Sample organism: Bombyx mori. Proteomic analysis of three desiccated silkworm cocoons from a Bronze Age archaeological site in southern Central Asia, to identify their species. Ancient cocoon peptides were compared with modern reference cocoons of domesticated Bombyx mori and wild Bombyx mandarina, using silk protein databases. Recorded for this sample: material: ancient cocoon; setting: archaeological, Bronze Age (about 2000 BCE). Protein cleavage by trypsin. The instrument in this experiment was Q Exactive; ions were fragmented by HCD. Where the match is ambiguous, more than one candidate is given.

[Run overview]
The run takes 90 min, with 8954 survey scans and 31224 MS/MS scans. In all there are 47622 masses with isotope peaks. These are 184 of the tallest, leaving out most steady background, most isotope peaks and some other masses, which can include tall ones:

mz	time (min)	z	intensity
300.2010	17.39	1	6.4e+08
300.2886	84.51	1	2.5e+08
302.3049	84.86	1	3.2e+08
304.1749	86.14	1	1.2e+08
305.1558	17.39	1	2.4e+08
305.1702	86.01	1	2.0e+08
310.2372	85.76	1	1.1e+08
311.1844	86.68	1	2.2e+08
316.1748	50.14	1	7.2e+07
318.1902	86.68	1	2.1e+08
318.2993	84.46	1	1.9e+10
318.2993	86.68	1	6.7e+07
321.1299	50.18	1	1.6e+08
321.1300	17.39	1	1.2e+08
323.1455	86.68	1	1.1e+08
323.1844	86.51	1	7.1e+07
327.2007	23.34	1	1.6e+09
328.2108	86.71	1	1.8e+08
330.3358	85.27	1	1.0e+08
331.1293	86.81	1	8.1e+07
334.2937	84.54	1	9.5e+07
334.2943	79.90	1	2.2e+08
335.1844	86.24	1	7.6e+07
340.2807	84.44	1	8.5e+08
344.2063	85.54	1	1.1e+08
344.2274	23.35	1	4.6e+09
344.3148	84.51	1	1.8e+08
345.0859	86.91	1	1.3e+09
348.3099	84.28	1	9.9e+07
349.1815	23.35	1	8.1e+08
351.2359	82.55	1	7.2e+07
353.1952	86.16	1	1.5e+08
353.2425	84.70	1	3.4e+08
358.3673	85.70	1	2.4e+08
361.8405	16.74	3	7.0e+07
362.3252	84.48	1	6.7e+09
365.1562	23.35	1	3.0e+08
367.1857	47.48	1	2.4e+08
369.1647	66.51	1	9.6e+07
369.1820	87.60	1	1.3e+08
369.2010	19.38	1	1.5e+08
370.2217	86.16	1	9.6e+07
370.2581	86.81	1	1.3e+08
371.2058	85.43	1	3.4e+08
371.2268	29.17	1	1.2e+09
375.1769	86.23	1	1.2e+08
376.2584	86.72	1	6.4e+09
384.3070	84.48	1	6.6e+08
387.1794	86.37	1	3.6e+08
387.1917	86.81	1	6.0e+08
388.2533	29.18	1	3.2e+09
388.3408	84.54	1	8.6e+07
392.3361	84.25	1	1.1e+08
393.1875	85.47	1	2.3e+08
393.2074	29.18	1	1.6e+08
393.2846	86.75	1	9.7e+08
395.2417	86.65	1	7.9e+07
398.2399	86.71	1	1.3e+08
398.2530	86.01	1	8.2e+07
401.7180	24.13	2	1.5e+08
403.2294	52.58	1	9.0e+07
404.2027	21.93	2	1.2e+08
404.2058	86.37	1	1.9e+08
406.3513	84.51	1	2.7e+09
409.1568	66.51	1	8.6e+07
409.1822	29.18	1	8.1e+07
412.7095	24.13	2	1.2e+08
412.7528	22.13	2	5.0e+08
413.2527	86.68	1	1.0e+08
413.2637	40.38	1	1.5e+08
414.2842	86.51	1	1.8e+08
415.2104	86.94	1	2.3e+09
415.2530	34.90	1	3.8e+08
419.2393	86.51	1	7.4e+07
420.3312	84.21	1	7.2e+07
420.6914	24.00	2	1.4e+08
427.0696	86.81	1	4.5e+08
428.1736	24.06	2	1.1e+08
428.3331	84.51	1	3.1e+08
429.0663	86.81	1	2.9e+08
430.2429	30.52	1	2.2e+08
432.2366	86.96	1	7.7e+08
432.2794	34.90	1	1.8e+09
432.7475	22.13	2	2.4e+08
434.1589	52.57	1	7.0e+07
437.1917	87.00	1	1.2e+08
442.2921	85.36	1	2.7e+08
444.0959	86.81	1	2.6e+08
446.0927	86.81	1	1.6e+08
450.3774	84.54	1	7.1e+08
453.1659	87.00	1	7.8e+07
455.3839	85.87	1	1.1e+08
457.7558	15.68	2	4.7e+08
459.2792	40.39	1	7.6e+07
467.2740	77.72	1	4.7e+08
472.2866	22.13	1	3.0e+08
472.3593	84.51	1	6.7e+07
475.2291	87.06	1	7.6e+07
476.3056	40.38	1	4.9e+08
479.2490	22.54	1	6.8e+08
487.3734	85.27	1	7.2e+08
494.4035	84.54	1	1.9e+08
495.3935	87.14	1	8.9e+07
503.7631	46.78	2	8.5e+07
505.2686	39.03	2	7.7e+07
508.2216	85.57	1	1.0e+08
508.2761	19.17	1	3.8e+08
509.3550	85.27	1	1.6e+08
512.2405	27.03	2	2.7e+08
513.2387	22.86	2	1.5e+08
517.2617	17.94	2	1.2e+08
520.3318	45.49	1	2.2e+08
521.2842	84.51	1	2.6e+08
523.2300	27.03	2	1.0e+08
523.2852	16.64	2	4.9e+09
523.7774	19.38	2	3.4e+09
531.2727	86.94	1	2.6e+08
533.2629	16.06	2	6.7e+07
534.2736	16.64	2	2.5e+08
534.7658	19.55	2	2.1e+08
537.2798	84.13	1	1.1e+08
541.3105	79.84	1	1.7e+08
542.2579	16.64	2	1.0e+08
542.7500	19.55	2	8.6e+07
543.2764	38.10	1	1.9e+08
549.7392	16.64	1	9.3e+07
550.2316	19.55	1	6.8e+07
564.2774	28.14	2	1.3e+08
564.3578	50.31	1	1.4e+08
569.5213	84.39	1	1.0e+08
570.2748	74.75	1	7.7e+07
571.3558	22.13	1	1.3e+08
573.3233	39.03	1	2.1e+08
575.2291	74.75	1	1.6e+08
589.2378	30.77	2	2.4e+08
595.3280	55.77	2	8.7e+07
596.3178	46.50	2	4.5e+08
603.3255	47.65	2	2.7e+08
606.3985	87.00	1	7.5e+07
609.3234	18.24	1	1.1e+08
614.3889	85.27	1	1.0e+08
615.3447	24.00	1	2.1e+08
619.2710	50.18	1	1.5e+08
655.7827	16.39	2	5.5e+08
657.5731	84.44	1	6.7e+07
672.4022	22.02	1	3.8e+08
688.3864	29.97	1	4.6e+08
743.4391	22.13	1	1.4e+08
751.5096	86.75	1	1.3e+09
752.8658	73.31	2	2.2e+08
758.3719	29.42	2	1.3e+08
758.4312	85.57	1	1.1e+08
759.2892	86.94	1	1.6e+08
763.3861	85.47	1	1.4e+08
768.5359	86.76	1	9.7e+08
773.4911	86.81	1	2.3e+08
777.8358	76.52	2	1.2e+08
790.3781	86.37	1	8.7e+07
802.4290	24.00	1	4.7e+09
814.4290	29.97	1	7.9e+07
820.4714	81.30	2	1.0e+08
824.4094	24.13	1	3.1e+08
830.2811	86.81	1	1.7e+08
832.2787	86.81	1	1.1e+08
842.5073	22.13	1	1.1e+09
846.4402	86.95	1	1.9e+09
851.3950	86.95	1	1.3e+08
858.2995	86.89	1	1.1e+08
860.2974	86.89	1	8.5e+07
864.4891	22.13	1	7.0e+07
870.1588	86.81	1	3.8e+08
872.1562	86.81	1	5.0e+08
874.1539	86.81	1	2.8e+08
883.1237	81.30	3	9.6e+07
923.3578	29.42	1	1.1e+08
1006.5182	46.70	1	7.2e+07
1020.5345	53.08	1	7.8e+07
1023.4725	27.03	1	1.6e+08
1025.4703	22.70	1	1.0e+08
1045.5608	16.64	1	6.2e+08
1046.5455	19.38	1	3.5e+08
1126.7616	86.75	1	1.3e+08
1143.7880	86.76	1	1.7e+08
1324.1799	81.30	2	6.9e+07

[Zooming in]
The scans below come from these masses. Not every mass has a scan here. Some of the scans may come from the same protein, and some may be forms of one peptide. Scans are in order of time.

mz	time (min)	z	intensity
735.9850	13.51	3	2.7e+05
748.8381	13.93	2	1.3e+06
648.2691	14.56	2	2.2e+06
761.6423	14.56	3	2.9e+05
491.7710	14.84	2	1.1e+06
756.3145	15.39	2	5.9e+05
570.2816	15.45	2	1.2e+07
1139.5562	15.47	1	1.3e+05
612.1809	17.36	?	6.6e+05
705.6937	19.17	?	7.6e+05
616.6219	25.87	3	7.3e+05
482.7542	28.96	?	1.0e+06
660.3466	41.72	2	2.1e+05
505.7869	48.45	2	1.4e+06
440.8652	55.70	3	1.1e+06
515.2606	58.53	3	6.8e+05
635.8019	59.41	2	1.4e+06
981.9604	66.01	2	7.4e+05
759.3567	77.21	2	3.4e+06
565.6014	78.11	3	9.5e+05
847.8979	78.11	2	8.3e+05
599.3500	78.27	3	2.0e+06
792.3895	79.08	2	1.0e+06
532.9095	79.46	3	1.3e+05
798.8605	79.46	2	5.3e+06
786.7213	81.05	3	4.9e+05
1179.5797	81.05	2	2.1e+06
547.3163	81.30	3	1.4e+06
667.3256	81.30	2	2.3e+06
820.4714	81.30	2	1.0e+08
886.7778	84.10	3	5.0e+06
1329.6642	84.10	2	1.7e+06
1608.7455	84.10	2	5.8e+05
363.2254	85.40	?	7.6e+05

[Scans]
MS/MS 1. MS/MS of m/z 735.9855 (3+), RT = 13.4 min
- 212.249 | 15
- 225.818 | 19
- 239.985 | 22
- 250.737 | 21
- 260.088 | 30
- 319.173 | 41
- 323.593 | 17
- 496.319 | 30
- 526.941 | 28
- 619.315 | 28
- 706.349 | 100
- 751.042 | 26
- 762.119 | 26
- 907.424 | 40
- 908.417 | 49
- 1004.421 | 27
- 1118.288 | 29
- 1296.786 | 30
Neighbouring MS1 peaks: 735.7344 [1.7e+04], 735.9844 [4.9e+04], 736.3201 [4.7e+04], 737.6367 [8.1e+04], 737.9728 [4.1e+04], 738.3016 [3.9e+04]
Peak assignments: y3 = 319.173, y6 = 619.315, y7 = 706.349, y9 = 907.424, b3 = 260.088
Top hit: DGSVSTTGSSSNTDSNSNSVGSR with an M+3 precursor [low]
Protein: Sericin 1-like (A0A8R2M074), if the peptide is right

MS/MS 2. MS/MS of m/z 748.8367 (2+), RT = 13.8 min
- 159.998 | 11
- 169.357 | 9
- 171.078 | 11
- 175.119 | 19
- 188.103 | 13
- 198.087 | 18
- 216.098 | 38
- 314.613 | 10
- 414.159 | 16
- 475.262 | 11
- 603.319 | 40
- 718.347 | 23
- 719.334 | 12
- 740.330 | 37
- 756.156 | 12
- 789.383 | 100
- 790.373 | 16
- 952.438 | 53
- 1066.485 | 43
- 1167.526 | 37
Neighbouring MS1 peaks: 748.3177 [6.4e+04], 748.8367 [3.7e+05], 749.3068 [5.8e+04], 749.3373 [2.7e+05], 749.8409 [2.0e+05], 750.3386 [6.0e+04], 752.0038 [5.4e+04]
Peak assignments: y1 = 175.119, y4 = 475.262, y5 = 603.319, y6 = 718.347, y7 = 789.383, y8 = 952.438, y9 = 1066.485, y10 = 1167.526, b2 = 216.098, b2-18 = 198.087, b4-17 = 414.159, a2 = 188.103, parent-17(2+) = 740.330
Top hit: QSNTNYADQNSVR [very high]
Protein: Sericin 1-like (A0A8R2M074)

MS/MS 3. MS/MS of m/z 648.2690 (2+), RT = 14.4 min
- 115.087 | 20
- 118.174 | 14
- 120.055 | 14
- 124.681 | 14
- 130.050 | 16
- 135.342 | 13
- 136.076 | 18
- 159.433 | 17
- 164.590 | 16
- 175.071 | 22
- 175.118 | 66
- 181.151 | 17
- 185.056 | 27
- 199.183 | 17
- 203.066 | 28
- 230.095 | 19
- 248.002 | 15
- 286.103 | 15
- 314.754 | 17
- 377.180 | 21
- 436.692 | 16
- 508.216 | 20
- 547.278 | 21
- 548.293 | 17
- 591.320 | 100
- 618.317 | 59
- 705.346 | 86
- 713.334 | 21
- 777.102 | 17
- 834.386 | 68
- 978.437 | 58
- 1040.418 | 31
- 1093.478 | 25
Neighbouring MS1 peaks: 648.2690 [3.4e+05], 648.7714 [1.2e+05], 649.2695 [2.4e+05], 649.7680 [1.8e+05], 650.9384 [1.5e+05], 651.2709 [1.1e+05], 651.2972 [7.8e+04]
Peak assignments: y1 = 175.118, y3 = 377.180, y5 = 547.278, y6 = 618.317, y7 = 705.346, y8 = 834.386, y10 = 978.437, y11 = 1093.478, b2 = 203.066, b2-18 = 185.056, a2 = 175.071
Top hit: DSDGSESAGLSDR [very high]
Protein: Sericin 1-like (A0A8R2M074)

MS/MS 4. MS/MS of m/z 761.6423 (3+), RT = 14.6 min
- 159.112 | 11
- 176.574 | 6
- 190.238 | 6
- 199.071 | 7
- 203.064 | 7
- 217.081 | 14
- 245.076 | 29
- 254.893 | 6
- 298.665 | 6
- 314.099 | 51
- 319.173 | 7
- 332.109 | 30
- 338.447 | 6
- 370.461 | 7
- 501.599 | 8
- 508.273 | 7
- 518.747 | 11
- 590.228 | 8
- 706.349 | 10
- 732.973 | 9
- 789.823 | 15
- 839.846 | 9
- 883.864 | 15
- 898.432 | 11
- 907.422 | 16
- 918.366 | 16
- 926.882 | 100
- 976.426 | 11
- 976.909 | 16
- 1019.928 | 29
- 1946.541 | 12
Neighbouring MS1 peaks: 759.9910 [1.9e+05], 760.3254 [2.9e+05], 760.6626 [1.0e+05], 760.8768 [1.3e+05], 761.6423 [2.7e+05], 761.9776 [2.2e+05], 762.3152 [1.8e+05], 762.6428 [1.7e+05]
Peak assignments: y3 = 319.173, y7 = 706.349, y9 = 907.422, y17(2+) = 839.846, y19(2+) = 926.882, y20(2+) = 976.426, y21(2+) = 1019.928, b2 = 245.076, b3 = 332.109, y19-17(2+) = 918.366, b3-18 = 314.099, a2 = 217.081
Top hit: DESVSSTGSSSNTDSNSNSVGSR with a sodium ion in place of a proton (+21.982 Da) (unlocalised) [low]
Protein: Sericin 1-like (A0A8R2M074), if the peptide is right

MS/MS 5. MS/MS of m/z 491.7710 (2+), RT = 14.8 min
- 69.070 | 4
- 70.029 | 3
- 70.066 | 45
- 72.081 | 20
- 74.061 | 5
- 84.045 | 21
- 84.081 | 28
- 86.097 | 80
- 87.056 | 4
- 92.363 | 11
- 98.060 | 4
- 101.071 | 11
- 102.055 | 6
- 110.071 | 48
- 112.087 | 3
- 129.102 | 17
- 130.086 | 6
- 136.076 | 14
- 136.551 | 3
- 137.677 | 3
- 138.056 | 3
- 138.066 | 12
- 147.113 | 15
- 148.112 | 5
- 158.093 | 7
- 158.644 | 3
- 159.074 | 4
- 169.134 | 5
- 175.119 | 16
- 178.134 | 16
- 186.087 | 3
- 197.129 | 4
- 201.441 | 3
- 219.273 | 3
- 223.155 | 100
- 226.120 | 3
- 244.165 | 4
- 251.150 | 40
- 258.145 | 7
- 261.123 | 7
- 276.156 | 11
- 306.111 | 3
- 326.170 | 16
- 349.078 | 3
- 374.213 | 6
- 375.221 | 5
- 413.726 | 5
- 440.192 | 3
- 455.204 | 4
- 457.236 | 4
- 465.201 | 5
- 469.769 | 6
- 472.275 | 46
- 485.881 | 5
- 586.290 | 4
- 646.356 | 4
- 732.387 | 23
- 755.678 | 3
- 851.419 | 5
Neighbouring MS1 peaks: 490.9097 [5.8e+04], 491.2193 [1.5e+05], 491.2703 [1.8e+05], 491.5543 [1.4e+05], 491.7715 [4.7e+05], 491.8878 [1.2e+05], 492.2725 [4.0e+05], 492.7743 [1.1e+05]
Peak assignments: y1 = 147.113, y2 = 276.156, y3 = 375.221, y4 = 472.275, y6 = 732.387, b2 = 251.150, y1-18 = 129.102, y1-17 = 130.086, y2-18 = 258.145, a2 = 223.155, internal-PV-28 = 169.134, internal-PV = 197.129, internal-PY = 261.123, internal-PVE = 326.170, Imm-P = 70.066, Imm-V = 72.081, Imm-E-18 = 84.045, Imm-K-17 = 84.081, Imm-L/I = 86.097, Imm-E = 102.055, Imm-H = 110.071, Imm-Y = 136.076
Top hit: HIPYPVEK [high]
Protein: Glycine rich protein (BmGRP3, Q4LEQ7)

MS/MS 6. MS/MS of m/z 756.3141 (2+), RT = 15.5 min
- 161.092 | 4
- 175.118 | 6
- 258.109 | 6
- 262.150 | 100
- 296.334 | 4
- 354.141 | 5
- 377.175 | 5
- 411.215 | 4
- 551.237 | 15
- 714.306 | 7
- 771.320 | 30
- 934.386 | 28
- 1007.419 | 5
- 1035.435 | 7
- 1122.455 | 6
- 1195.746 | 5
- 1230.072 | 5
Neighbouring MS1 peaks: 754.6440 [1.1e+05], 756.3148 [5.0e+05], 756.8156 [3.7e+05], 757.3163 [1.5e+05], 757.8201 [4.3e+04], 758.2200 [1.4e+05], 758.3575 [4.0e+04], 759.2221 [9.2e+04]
Peak assignments: y1 = 175.118, y2 = 262.150, y3 = 377.175, y5 = 551.237, y6 = 714.306, y7 = 771.320, y8 = 934.386, y9 = 1035.435, y10 = 1122.455, a2 = 161.092
Top hit: TSGGSSTYGYSSN[+0.9840]SR [very high]
Protein: Sericin 1-like (A0A8R2M074)

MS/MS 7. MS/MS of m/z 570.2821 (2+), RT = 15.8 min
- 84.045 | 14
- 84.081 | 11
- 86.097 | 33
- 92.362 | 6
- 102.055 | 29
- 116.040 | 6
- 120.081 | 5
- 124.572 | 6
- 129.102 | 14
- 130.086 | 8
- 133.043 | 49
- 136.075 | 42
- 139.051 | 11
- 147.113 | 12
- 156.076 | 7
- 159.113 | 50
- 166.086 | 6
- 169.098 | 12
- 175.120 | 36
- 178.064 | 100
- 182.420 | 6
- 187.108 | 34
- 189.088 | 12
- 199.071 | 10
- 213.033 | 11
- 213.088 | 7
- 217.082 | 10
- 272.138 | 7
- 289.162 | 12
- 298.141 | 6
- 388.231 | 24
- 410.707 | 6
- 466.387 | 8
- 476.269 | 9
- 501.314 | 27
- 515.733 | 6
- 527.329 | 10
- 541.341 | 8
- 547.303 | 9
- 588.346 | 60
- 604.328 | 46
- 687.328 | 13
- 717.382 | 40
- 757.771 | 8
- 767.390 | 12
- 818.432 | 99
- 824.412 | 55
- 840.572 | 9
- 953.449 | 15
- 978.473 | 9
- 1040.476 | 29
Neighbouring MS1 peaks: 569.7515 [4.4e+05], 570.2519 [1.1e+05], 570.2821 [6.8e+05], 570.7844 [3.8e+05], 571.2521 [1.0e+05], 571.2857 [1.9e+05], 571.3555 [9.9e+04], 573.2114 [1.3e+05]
Peak assignments: y1 = 147.113, y4 = 476.269, y5 = 547.303, y6 = 604.328, y7 = 767.390, y8 = 824.412, y9 = 953.449, y10 = 1040.476, b2 = 187.108, y1-18 = 129.102, y1-17 = 130.086, b2-18 = 169.098, b3-18 = 298.141, a2 = 159.113, Imm-E-18 = 84.045, Imm-K-17 = 84.081, Imm-E = 102.055, Imm-Y = 136.075
Top hit: VSEGYGAETVK [very high]
Protein: Larval cuticle protein LCP-22 (LCP22, O02388)

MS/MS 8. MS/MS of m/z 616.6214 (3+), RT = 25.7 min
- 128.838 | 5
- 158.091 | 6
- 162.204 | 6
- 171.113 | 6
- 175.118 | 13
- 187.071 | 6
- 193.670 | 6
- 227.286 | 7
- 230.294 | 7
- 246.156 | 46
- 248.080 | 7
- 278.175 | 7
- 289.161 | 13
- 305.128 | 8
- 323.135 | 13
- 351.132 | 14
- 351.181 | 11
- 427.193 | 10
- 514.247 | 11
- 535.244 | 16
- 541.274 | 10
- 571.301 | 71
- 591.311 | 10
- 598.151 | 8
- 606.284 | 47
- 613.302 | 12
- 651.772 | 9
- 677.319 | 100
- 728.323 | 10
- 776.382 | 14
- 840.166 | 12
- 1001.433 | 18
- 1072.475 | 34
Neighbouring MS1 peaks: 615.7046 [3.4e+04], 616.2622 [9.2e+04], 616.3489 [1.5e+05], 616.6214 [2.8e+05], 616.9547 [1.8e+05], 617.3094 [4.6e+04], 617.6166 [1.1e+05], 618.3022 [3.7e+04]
Peak assignments: y1 = 175.118, y2 = 246.156, y5 = 535.244, y6 = 606.284, y7 = 677.319, y8 = 776.382, b3 = 351.181, b4 = 514.247, b5 = 613.302, b9 = 1001.433, b10 = 1072.475, y1-17 = 158.091, internal-AV = 171.113, internal-GE = 187.071
Top hit: NVHYVSDGEAVAASSDAR [very high]
Protein: Sericin 1-like (A0A8R2M074)

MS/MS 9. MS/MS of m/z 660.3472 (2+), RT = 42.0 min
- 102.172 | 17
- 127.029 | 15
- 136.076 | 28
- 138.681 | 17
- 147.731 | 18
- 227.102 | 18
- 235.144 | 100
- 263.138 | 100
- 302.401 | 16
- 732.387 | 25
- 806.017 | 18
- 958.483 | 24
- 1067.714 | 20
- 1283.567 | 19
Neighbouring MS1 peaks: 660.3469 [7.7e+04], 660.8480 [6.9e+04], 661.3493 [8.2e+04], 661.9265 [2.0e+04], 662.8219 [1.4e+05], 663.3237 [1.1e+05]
Peak assignments: y6 = 732.387, y8 = 958.483, b2 = 263.138, a2 = 235.144, internal-PE = 227.102, Imm-Y = 136.076
Top hit: VYVPEPYPVEK [high]
Protein: Glycine rich protein (BmGRP3, Q4LEQ7)

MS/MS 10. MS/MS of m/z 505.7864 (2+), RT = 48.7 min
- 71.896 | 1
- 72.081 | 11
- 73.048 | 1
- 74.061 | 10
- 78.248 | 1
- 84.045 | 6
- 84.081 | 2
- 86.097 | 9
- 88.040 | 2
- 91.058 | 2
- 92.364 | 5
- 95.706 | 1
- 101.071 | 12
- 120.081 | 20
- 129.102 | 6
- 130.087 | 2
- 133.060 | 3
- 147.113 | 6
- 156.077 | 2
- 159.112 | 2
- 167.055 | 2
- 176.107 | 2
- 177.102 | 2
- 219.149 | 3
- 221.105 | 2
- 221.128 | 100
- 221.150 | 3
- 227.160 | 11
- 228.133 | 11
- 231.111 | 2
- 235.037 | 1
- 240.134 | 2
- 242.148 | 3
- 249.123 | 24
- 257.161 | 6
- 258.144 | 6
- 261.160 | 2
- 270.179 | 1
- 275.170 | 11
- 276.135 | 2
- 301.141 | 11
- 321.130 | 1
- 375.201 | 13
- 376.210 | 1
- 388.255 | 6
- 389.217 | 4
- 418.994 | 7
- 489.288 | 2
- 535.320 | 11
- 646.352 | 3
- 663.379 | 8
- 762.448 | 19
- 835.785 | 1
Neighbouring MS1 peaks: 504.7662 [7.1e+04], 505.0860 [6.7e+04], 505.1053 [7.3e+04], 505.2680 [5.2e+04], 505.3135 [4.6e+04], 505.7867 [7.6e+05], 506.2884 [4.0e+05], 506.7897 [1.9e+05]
Peak assignments: y1 = 147.113, y2 = 275.170, y3 = 388.255, y4 = 535.320, y5 = 663.379, y6 = 762.448, b2 = 249.123, y1-18 = 129.102, y1-17 = 130.087, y2-18 = 257.161, y2-17 = 258.144, y5-17 = 646.352, b2-18 = 231.111, a1 = 74.061, a2 = 221.128, internal-VQ = 228.133, internal-LQ = 242.148, internal-FL = 261.160, internal-QF = 276.135, internal-FVQ = 375.201, internal-QFL = 389.217, Imm-V = 72.081, Imm-Q-17 = 84.045, Imm-K-17 = 84.081, Imm-L/I = 86.097, Imm-Q = 101.071, Imm-F = 120.081
Top hit: TFVQFLQK [very high]
Protein: Sex-specific storage-protein 2 (SP2, P20613)

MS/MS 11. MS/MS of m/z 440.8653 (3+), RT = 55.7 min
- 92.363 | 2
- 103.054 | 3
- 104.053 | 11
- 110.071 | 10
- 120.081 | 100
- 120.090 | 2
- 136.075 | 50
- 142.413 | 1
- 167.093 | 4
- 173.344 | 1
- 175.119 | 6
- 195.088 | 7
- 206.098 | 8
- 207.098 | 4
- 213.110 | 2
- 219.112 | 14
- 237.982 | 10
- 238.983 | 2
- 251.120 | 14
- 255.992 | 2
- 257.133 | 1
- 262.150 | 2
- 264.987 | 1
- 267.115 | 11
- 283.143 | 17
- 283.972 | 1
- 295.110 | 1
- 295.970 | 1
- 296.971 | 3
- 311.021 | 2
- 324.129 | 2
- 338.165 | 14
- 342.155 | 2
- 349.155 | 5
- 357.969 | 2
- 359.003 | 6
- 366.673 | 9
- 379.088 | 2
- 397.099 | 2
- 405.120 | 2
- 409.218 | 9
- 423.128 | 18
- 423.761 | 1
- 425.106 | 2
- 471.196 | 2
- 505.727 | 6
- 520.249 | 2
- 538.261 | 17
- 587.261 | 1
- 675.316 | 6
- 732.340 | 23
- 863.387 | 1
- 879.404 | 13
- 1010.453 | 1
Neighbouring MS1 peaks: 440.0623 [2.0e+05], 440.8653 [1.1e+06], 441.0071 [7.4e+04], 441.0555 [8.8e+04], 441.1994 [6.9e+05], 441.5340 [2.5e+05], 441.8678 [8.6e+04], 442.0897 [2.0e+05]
Peak assignments: y1 = 175.119, y2 = 262.150, y3 = 409.218, y4 = 538.261, y5 = 675.316, y5(2+) = 338.165, y6 = 732.340, y6(2+) = 366.673, y7 = 879.404, y8 = 1010.453, y8(2+) = 505.727, y9(2+) = 587.261, y4-18 = 520.249, a2 = 283.143, internal-GH-28 = 167.093, internal-GH = 195.088, internal-YM-28 = 267.115, internal-YM = 295.110, internal-GHE = 324.129, internal-FGH = 342.155, internal-FGHE = 471.196, Imm-M = 104.053, Imm-H = 110.071, Imm-F = 120.081, Imm-Y = 136.075
Top hit: FYMFGHEFSR [very high]
Protein: Antichymotrypsin-1 (Q03383)

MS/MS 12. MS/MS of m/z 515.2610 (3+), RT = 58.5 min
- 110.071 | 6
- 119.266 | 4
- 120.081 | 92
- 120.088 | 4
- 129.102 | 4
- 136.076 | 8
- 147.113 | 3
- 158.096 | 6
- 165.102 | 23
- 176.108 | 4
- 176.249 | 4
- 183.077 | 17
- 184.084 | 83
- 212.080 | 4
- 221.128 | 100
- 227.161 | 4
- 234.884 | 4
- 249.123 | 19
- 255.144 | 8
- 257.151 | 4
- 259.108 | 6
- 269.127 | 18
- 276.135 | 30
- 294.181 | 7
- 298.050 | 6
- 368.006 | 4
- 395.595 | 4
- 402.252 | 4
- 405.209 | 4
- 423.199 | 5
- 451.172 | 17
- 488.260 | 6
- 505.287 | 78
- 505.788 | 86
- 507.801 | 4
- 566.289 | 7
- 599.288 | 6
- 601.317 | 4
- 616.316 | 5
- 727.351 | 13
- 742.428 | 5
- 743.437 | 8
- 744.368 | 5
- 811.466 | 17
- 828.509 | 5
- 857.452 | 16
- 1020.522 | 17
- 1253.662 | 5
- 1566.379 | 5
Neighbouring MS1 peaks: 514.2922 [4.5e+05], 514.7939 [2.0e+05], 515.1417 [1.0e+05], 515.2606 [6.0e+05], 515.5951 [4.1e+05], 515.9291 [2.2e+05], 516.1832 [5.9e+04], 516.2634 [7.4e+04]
Peak assignments: y1 = 147.113, y2 = 294.181, y4 = 488.260, y5 = 616.316, y6 = 744.368, y7 = 857.452, y8 = 1020.522, b2 = 249.123, y1-18 = 129.102, y5-17 = 599.288, y6-17 = 727.351, y9-17(2+) = 566.289, a2 = 221.128, internal-QYL = 405.209, internal-FFQ = 423.199, Imm-H = 110.071, Imm-F = 120.081, Imm-Y = 136.076
Top hit: TFFQYLQQGHFK [very high]
Protein: Arylphorin (100862800, G9I6Y1)

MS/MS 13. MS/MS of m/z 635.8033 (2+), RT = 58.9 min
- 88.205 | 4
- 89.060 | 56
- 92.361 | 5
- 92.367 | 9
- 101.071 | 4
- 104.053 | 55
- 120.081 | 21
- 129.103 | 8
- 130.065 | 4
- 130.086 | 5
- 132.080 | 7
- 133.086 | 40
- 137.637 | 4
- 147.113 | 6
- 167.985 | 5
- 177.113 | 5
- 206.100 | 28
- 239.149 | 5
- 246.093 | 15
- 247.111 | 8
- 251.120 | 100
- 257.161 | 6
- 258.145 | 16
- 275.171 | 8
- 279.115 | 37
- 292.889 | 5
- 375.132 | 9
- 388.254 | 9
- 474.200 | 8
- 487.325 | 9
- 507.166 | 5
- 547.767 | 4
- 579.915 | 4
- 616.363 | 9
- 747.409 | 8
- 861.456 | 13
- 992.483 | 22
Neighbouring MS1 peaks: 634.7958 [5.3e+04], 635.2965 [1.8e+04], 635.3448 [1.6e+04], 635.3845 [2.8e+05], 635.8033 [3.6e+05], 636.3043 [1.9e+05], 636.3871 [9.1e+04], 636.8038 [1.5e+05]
Peak assignments: y1 = 147.113, y2 = 275.171, y3 = 388.254, y4 = 487.325, y5 = 616.363, y6 = 747.409, y7 = 861.456, y8 = 992.483, b2 = 279.115, y1-18 = 129.103, y1-17 = 130.086, y2-18 = 257.161, y2-17 = 258.145, b4-17 = 507.166, a2 = 251.120, internal-MN = 246.093, internal-NME = 375.132, internal-NMEV = 474.200, Imm-Q = 101.071, Imm-M = 104.053, Imm-F = 120.081
Top hit: MFMNMEVLQK [very high]
Protein: Sex-specific storage-protein 2 (SP2, P20613)

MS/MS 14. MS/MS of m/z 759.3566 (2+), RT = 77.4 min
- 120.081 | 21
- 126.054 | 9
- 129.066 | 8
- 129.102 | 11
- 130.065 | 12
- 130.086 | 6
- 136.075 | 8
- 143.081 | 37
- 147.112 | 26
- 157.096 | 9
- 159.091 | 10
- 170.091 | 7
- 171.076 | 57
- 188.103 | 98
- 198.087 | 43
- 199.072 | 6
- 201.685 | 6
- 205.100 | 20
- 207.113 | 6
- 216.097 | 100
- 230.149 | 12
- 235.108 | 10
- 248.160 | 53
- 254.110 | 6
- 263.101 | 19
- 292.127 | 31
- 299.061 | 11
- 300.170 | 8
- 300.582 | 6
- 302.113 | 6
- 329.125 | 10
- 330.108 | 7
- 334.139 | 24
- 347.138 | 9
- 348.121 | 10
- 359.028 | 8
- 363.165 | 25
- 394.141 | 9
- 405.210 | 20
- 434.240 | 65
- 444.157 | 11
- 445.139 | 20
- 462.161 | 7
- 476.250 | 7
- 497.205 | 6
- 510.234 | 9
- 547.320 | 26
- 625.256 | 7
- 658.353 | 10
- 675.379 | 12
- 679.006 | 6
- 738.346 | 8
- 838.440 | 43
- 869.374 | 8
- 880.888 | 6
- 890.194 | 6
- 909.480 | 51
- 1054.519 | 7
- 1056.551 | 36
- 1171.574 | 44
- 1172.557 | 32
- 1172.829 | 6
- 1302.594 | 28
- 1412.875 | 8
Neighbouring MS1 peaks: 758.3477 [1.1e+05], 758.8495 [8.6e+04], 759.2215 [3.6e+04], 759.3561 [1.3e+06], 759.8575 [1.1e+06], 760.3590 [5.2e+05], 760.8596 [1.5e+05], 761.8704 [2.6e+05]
Peak assignments: y1 = 147.112, y2 = 248.160, y3 = 434.240, y4 = 547.320, y5 = 675.379, y6 = 838.440, y7 = 909.480, y8 = 1056.551, y9 = 1171.574, b2 = 216.097, b3 = 347.138, b4 = 462.161, y1-18 = 129.102, y1-17 = 130.086, y2-18 = 230.149, y5-17 = 658.353, b2-18 = 198.087, b2-17 = 199.072, b3-18 = 329.125, b3-17 = 330.108, b4-18 = 444.157, b4-17 = 445.139, a2 = 188.103, internal-AY-28 = 207.113, internal-AY = 235.108, internal-DF = 263.101, internal-YQ = 292.127, internal-LW = 300.170, internal-DFA = 334.139, internal-TMD = 348.121, internal-AYQ = 363.165, internal-MDF = 394.141, internal-YQL = 405.210, internal-AYQL = 476.250, internal-DFAY = 497.205, internal-FAYQ = 510.234, Imm-F = 120.081, Imm-Y = 136.075, Imm-W = 159.091
Top hit: NTMDFAYQLWTK [very high]
Protein: Low molecular mass lipoprotein PBMHP-6 (P09334)

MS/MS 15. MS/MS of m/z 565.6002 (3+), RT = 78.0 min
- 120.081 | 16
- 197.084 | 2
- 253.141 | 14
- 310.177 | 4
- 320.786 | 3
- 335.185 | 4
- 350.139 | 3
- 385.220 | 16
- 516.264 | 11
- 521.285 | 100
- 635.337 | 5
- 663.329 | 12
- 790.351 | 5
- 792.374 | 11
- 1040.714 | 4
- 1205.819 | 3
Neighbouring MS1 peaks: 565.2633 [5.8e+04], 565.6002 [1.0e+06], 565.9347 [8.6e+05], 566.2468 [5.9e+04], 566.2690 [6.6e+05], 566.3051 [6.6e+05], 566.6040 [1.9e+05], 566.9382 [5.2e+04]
Peak assignments: y2 = 310.177, y6 = 790.351, b3 = 385.220, b4 = 516.264, b5 = 663.329, b6 = 792.374, a5 = 635.337, internal-DSF = 350.139, Imm-F = 120.081
Top hit: RLDMFELDSFMYK [very high]
Protein: Sex-specific storage-protein 1 (SP1, P09179)

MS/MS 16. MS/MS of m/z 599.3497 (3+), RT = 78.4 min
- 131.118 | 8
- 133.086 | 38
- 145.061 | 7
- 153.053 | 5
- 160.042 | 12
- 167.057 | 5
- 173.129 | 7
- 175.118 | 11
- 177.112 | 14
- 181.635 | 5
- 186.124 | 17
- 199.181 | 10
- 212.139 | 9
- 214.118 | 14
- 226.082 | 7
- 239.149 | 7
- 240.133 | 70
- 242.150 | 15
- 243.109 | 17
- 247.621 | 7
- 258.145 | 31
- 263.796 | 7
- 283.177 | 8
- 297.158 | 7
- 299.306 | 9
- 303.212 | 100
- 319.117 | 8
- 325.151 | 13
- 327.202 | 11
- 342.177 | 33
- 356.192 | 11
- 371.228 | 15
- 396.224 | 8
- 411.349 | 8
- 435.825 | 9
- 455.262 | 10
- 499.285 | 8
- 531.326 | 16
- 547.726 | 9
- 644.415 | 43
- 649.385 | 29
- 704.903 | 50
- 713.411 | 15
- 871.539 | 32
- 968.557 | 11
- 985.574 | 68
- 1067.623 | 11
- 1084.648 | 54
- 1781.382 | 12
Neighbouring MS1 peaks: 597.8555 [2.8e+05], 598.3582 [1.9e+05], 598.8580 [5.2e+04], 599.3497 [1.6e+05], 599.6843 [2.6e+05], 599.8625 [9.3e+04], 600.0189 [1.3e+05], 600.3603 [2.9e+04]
Peak assignments: y1 = 175.118, y2 = 303.212, y4 = 531.326, y5 = 644.415, y7 = 871.539, y8 = 985.574, y9 = 1084.648, y11(2+) = 649.385, y12(2+) = 713.411, b2 = 145.061, b3 = 258.145, b4 = 371.228, b5 = 499.285, y8-17 = 968.557, y9-17 = 1067.623, y12-17(2+) = 704.903, b3-18 = 240.133, internal-NV-28 = 186.124, internal-NV = 214.118, internal-IQ = 242.150, internal-QN = 243.109, internal-QNV = 342.177, internal-IQN = 356.192, internal-IQNV = 455.262
Top hit: GSIIQNVVNNLIIDKR [very high]
Protein: Low molecular mass lipoprotein PBMHPC-23 (P09338)

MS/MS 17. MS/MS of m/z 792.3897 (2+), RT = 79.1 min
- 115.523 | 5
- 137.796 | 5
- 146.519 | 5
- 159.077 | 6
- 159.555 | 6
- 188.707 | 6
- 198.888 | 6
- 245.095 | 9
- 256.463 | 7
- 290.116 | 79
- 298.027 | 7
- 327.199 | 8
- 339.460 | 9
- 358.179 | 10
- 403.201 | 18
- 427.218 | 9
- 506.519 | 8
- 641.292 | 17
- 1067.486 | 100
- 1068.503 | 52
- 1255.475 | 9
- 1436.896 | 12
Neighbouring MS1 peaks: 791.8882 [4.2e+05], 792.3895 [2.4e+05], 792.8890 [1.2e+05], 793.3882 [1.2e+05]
Peak assignments: y5 = 641.292, y9 = 1067.486, b2 = 159.077, b3 = 290.116, b4 = 403.201, internal-PTLD = 427.218
Top hit: TGMLLPTLDMTMMK with an M+1 precursor [high]
Protein: Sex-specific storage-protein 1 (SP1, P09179)

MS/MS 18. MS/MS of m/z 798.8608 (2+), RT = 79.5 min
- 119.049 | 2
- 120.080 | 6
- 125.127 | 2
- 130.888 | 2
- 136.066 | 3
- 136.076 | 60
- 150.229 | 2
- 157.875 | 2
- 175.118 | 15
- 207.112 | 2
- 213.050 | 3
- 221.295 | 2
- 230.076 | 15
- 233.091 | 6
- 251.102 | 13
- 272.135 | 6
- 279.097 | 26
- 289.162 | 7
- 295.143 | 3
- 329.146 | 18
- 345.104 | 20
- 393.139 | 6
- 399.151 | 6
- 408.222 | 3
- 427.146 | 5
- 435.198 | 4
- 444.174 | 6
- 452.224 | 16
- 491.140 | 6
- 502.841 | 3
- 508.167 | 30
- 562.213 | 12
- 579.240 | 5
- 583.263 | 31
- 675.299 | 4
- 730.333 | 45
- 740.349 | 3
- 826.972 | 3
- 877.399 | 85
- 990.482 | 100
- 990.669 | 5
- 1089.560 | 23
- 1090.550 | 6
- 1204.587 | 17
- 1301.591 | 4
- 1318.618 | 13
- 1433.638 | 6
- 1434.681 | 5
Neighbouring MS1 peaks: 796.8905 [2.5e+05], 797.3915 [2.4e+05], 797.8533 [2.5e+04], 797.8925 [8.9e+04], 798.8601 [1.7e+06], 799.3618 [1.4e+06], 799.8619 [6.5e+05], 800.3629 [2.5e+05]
Peak assignments: y1 = 175.118, y2 = 289.162, y3 = 452.224, y4 = 583.263, y5 = 730.333, y6 = 877.399, y7 = 990.482, y8 = 1089.560, y9 = 1204.587, y10 = 1318.618, y11 = 1433.638, b2 = 279.097, b3 = 393.139, b4 = 508.167, y2-17 = 272.135, y3-17 = 435.198, y10-17 = 1301.591, b4-17 = 491.140, a2 = 251.102, internal-DN = 230.076, internal-FF = 295.143, internal-NDV = 329.146, internal-DND = 345.104, internal-DNDV = 444.174, Imm-F = 120.080, Imm-Y = 136.076
Top hit: YDNDVLFFMYNR [very high]
Protein: 30K protein 3 (H9B436)

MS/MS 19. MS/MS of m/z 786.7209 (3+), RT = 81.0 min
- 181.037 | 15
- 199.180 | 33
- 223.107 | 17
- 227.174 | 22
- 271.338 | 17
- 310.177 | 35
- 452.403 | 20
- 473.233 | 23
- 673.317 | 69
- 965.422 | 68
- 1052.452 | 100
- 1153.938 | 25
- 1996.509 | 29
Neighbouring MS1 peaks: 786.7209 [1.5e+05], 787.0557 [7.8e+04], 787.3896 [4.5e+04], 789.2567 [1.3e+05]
Peak assignments: y2 = 310.177, y3 = 473.233, y5 = 673.317, y7 = 965.422, y8 = 1052.452, b2 = 227.174, a2 = 199.180
Top hit: ILSLFYNVNEISYEAEYYK [high]
Protein: a variant or close relative of Arylphorin (100862800, G9I6Y1)

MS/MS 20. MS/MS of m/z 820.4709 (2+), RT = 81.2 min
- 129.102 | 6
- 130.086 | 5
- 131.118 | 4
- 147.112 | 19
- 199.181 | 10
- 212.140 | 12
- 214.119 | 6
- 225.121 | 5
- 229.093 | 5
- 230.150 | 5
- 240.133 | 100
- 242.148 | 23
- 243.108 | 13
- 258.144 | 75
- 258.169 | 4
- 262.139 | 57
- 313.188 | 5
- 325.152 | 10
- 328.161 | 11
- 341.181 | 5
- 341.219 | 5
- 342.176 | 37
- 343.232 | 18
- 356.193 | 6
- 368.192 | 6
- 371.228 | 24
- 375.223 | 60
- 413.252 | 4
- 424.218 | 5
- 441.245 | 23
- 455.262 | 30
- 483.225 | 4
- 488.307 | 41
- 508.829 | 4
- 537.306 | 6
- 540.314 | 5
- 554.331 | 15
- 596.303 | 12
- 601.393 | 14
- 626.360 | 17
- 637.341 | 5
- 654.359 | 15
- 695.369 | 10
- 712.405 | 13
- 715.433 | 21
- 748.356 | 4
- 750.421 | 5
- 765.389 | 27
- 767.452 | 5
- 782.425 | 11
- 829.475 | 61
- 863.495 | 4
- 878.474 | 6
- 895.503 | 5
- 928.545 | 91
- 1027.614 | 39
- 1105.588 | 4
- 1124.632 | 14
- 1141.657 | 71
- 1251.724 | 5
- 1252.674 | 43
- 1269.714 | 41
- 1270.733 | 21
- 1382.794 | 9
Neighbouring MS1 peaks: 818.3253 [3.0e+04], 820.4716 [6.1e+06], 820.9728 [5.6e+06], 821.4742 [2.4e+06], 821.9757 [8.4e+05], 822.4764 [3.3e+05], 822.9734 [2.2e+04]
Relative to scan 16, this peptide measures about 156.10 Da lighter. Recurring here: scan 16's b3 and b4. Moved by the same mass: that scan's y2 to 147.112 (y1 here), y4 to 375.223 (y3 here), y5 to 488.307 (y4 here), y7 to 715.433 (y6 here), y8 to 829.475 (y7 here).
Peak assignments: y1 = 147.112, y2 = 262.139, y3 = 375.223, y4 = 488.307, y5 = 601.393, y6 = 715.433, y7 = 829.475, y8 = 928.545, y9 = 1027.614, y10 = 1141.657, y11 = 1269.714, y12 = 1382.794, b3 = 258.144, b4 = 371.228, y1-18 = 129.102, y1-17 = 130.086, y10-17 = 1124.632, y11-18(2+) = 626.360, b3-18 = 240.133, b6-17 = 596.303, b7-17 = 695.369, a3 = 230.150, a4 = 343.232, internal-NV = 214.119, internal-NN = 229.093, internal-IQ = 242.148, internal-QN = 243.108, internal-NVV = 313.188, internal-VNN = 328.161, internal-NLI = 341.219, internal-QNV = 342.176, internal-IQN = 356.193, internal-QNVV = 441.245, internal-IQNV = 455.262
Top hit: GSIIQNVVNNLIIDK [very high]
Protein: Low molecular mass lipoprotein PBMHPC-23 (P09338) (or a close relative)

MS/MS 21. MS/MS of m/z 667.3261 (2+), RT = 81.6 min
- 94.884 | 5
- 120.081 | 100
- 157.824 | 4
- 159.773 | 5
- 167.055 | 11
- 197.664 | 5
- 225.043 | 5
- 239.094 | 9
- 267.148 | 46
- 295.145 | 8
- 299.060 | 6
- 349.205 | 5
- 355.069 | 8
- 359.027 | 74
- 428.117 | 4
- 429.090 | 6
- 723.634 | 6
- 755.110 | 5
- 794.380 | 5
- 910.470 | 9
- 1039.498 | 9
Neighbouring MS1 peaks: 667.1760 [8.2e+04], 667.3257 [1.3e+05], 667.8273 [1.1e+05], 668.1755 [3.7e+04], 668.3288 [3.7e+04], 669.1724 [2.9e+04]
Peak assignments: y3 = 349.205, y7 = 910.470, y8 = 1039.498, b2 = 295.145, a2 = 267.148, Imm-F = 120.081
Top hit: FFELDWFTTK [high]
Protein: Sex-specific storage-protein 2 (SP2, P20613)

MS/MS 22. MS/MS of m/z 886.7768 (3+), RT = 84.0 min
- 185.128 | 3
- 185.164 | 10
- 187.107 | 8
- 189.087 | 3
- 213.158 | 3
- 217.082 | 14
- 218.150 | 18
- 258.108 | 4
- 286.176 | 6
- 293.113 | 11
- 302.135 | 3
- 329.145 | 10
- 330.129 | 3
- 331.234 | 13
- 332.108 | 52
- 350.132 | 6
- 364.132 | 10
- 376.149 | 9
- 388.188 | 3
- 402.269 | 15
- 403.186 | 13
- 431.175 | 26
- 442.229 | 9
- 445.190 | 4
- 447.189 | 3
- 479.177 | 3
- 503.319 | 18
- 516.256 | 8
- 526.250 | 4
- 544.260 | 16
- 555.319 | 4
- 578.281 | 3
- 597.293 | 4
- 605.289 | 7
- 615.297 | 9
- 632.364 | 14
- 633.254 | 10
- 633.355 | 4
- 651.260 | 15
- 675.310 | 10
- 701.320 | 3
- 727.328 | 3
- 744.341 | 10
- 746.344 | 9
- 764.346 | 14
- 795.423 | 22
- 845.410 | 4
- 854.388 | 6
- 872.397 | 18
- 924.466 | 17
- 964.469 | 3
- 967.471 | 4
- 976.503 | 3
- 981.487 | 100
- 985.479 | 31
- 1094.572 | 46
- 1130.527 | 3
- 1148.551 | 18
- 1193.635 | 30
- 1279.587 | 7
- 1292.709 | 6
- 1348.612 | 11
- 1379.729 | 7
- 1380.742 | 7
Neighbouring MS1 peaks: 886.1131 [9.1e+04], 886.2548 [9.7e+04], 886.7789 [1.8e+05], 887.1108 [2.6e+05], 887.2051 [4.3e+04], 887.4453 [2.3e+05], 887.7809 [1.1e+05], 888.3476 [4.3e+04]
Peak assignments: y2 = 218.150, y3 = 331.234, y4 = 402.269, y5 = 503.319, y6 = 632.364, y7 = 795.423, y8 = 924.466, y9 = 981.487, y10 = 1094.572, y11 = 1193.635, y12 = 1292.709, y13 = 1379.729, b2 = 217.082, b3 = 332.108, b4 = 431.175, b5 = 544.260, b6 = 615.297, b7 = 744.341, b8 = 872.397, b9 = 985.479, b10 = 1148.551, b11 = 1279.587, y9-17 = 964.469, b5-18 = 526.250, b6-18 = 597.293, b8-18 = 854.388, b9-18 = 967.471, b10-18 = 1130.527, b12-18 = 1348.612, a2 = 189.087, internal-LA = 185.128, internal-VL-28 = 185.164, internal-SV = 187.107, internal-VL = 213.158, internal-EQ = 258.108, internal-SVV = 286.176, internal-EY = 293.113, internal-ETA = 302.135, internal-AEQ = 329.145, internal-DDV = 330.129, internal-GEY = 350.132, internal-LAEQ = 442.229, internal-GEYE = 479.177, y13 M+1 = 1380.742
Top hit: TDDVLAEQLYMSVVIGEYETAIAK [very high]
Protein: Low molecular mass lipoprotein PBMHP-6 (P09334)

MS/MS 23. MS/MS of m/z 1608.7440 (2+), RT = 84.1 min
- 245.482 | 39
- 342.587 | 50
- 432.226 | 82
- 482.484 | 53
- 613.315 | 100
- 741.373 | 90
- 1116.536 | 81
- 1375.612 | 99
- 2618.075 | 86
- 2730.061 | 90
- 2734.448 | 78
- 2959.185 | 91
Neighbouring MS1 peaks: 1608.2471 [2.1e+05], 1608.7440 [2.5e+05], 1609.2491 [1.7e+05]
Peak assignments: y4 = 613.315, y5 = 741.373, y8 = 1116.536, b4 = 432.226
Top hit: AVNFVGN[+0.9840]YWQTNADLFEEDFLQFYQR with an M+1 precursor [very low] or AVNFVGNYWQTNADLFEEDFLQFYQR with an M+2 precursor [very low] or AVNFVGNYWQTN[+0.9840]ADLFEEDFLQFYQR with an M+1 precursor [very low]
Protein: Arylphorin (100862800, G9I6Y1), if the peptide is right

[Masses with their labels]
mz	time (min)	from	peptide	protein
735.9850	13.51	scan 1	DGSVSTTGSSSNTDSNSNSVGSR with an M+3 precursor (uncertain)	Sericin 1-like (A0A8R2M074), if the peptide is right
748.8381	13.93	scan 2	QSNTNYADQNSVR	Sericin 1-like (A0A8R2M074)
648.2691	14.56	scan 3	DSDGSESAGLSDR	Sericin 1-like (A0A8R2M074)
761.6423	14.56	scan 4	DESVSSTGSSSNTDSNSNSVGSR + a sodium ion in place of a proton (+21.982 Da) (site open) (only a guess)	Sericin 1-like (A0A8R2M074), if the peptide is right
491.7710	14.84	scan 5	HIPYPVEK	BmGRP3
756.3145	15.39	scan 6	TSGGSSTYGYSSN[+0.9840]SR	Sericin 1-like (A0A8R2M074)
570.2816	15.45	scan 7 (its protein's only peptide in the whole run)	VSEGYGAETVK	LCP22 (rests on one peptide)
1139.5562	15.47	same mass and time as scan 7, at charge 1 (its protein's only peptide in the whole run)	VSEGYGAETVK	LCP22 (rests on one peptide)
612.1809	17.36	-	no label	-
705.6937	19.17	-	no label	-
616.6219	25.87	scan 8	NVHYVSDGEAVAASSDAR	Sericin 1-like (A0A8R2M074)
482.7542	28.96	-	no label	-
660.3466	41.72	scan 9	VYVPEPYPVEK	BmGRP3
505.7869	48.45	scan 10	TFVQFLQK	SP2
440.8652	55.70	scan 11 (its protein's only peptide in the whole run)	FYMFGHEFSR	Antichymotrypsin-1 (Q03383) (rests on one peptide)
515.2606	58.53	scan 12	TFFQYLQQGHFK	Arylphorin (G9I6Y1)
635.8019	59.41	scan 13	MFMNMEVLQK	SP2
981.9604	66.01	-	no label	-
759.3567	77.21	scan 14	NTMDFAYQLWTK	Low molecular mass lipoprotein PBMHP-6 (P09334)
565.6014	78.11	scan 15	RLDMFELDSFMYK	SP1
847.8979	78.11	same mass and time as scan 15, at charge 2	RLDMFELDSFMYK	SP1
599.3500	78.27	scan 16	GSIIQNVVNNLIIDKR	Low molecular mass lipoprotein PBMHPC-23 (P09338)
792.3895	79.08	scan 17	TGMLLPTLDMTMMK with an M+1 precursor	SP1
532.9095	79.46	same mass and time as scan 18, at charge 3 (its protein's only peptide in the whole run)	YDNDVLFFMYNR	30K protein 3 (H9B436) (rests on one peptide)
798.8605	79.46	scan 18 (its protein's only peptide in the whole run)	YDNDVLFFMYNR	30K protein 3 (H9B436) (rests on one peptide)
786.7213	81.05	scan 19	ILSLFYNVNEISYEAEYYK	a variant or close relative of Arylphorin (G9I6Y1)
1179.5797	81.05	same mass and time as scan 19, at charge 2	ILSLFYNVNEISYEAEYYK	a variant or close relative of Arylphorin (G9I6Y1)
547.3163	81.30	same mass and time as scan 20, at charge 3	GSIIQNVVNNLIIDK	Low molecular mass lipoprotein PBMHPC-23 (P09338) (or a close relative)
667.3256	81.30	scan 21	FFELDWFTTK	SP2
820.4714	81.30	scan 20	GSIIQNVVNNLIIDK	Low molecular mass lipoprotein PBMHPC-23 (P09338) (or a close relative)
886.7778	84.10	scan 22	TDDVLAEQLYMSVVIGEYETAIAK	Low molecular mass lipoprotein PBMHP-6 (P09334)
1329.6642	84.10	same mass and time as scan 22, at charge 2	TDDVLAEQLYMSVVIGEYETAIAK	Low molecular mass lipoprotein PBMHP-6 (P09334)
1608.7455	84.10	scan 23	AVNFVGN[+0.9840]YWQTNADLFEEDFLQFYQR with an M+1 precursor (only a guess)	Arylphorin (G9I6Y1), if the peptide is right
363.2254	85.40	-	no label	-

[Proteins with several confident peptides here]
- Scans 2, 3, 6 and 8: 4 peptides of Sericin 1-like (A0A8R2M074). These scans cover residues 122-139, 207-219, 357-369 and 602-616 of its 3385 residues. Scans 1 and 4 may belong here too.
- Scans 5 and 9: 2 peptides of Glycine rich protein (BmGRP3, Q4LEQ7). These scans cover residues 102-109 and 169-179 of its 359 residues.
- Scans 10, 13 and 21: 3 peptides of Sex-specific storage-protein 2 (SP2, P20613). These scans cover residues 169-178, 339-346 and 549-558 of its 704 residues.
- Scans 12 and 19: 2 peptides of Arylphorin (100862800, G9I6Y1) or of its close relatives. Scan 23 may belong here too.
- Scans 14 and 22: 2 peptides of Low molecular mass lipoprotein PBMHP-6 (P09334). These scans cover residues 25-48 and 75-86 of its 256 residues.
- Scans 15 and 17: 2 peptides of Sex-specific storage-protein 1 (SP1, P09179). These scans cover residues 550-562 and 643-656 of its 747 residues.
- Scans 16 and 20: 2 peptides of Low molecular mass lipoprotein PBMHPC-23 (P09338). These scans cover residues 62-77 of its 264 residues. 1 of the peptides could also come from a close relative.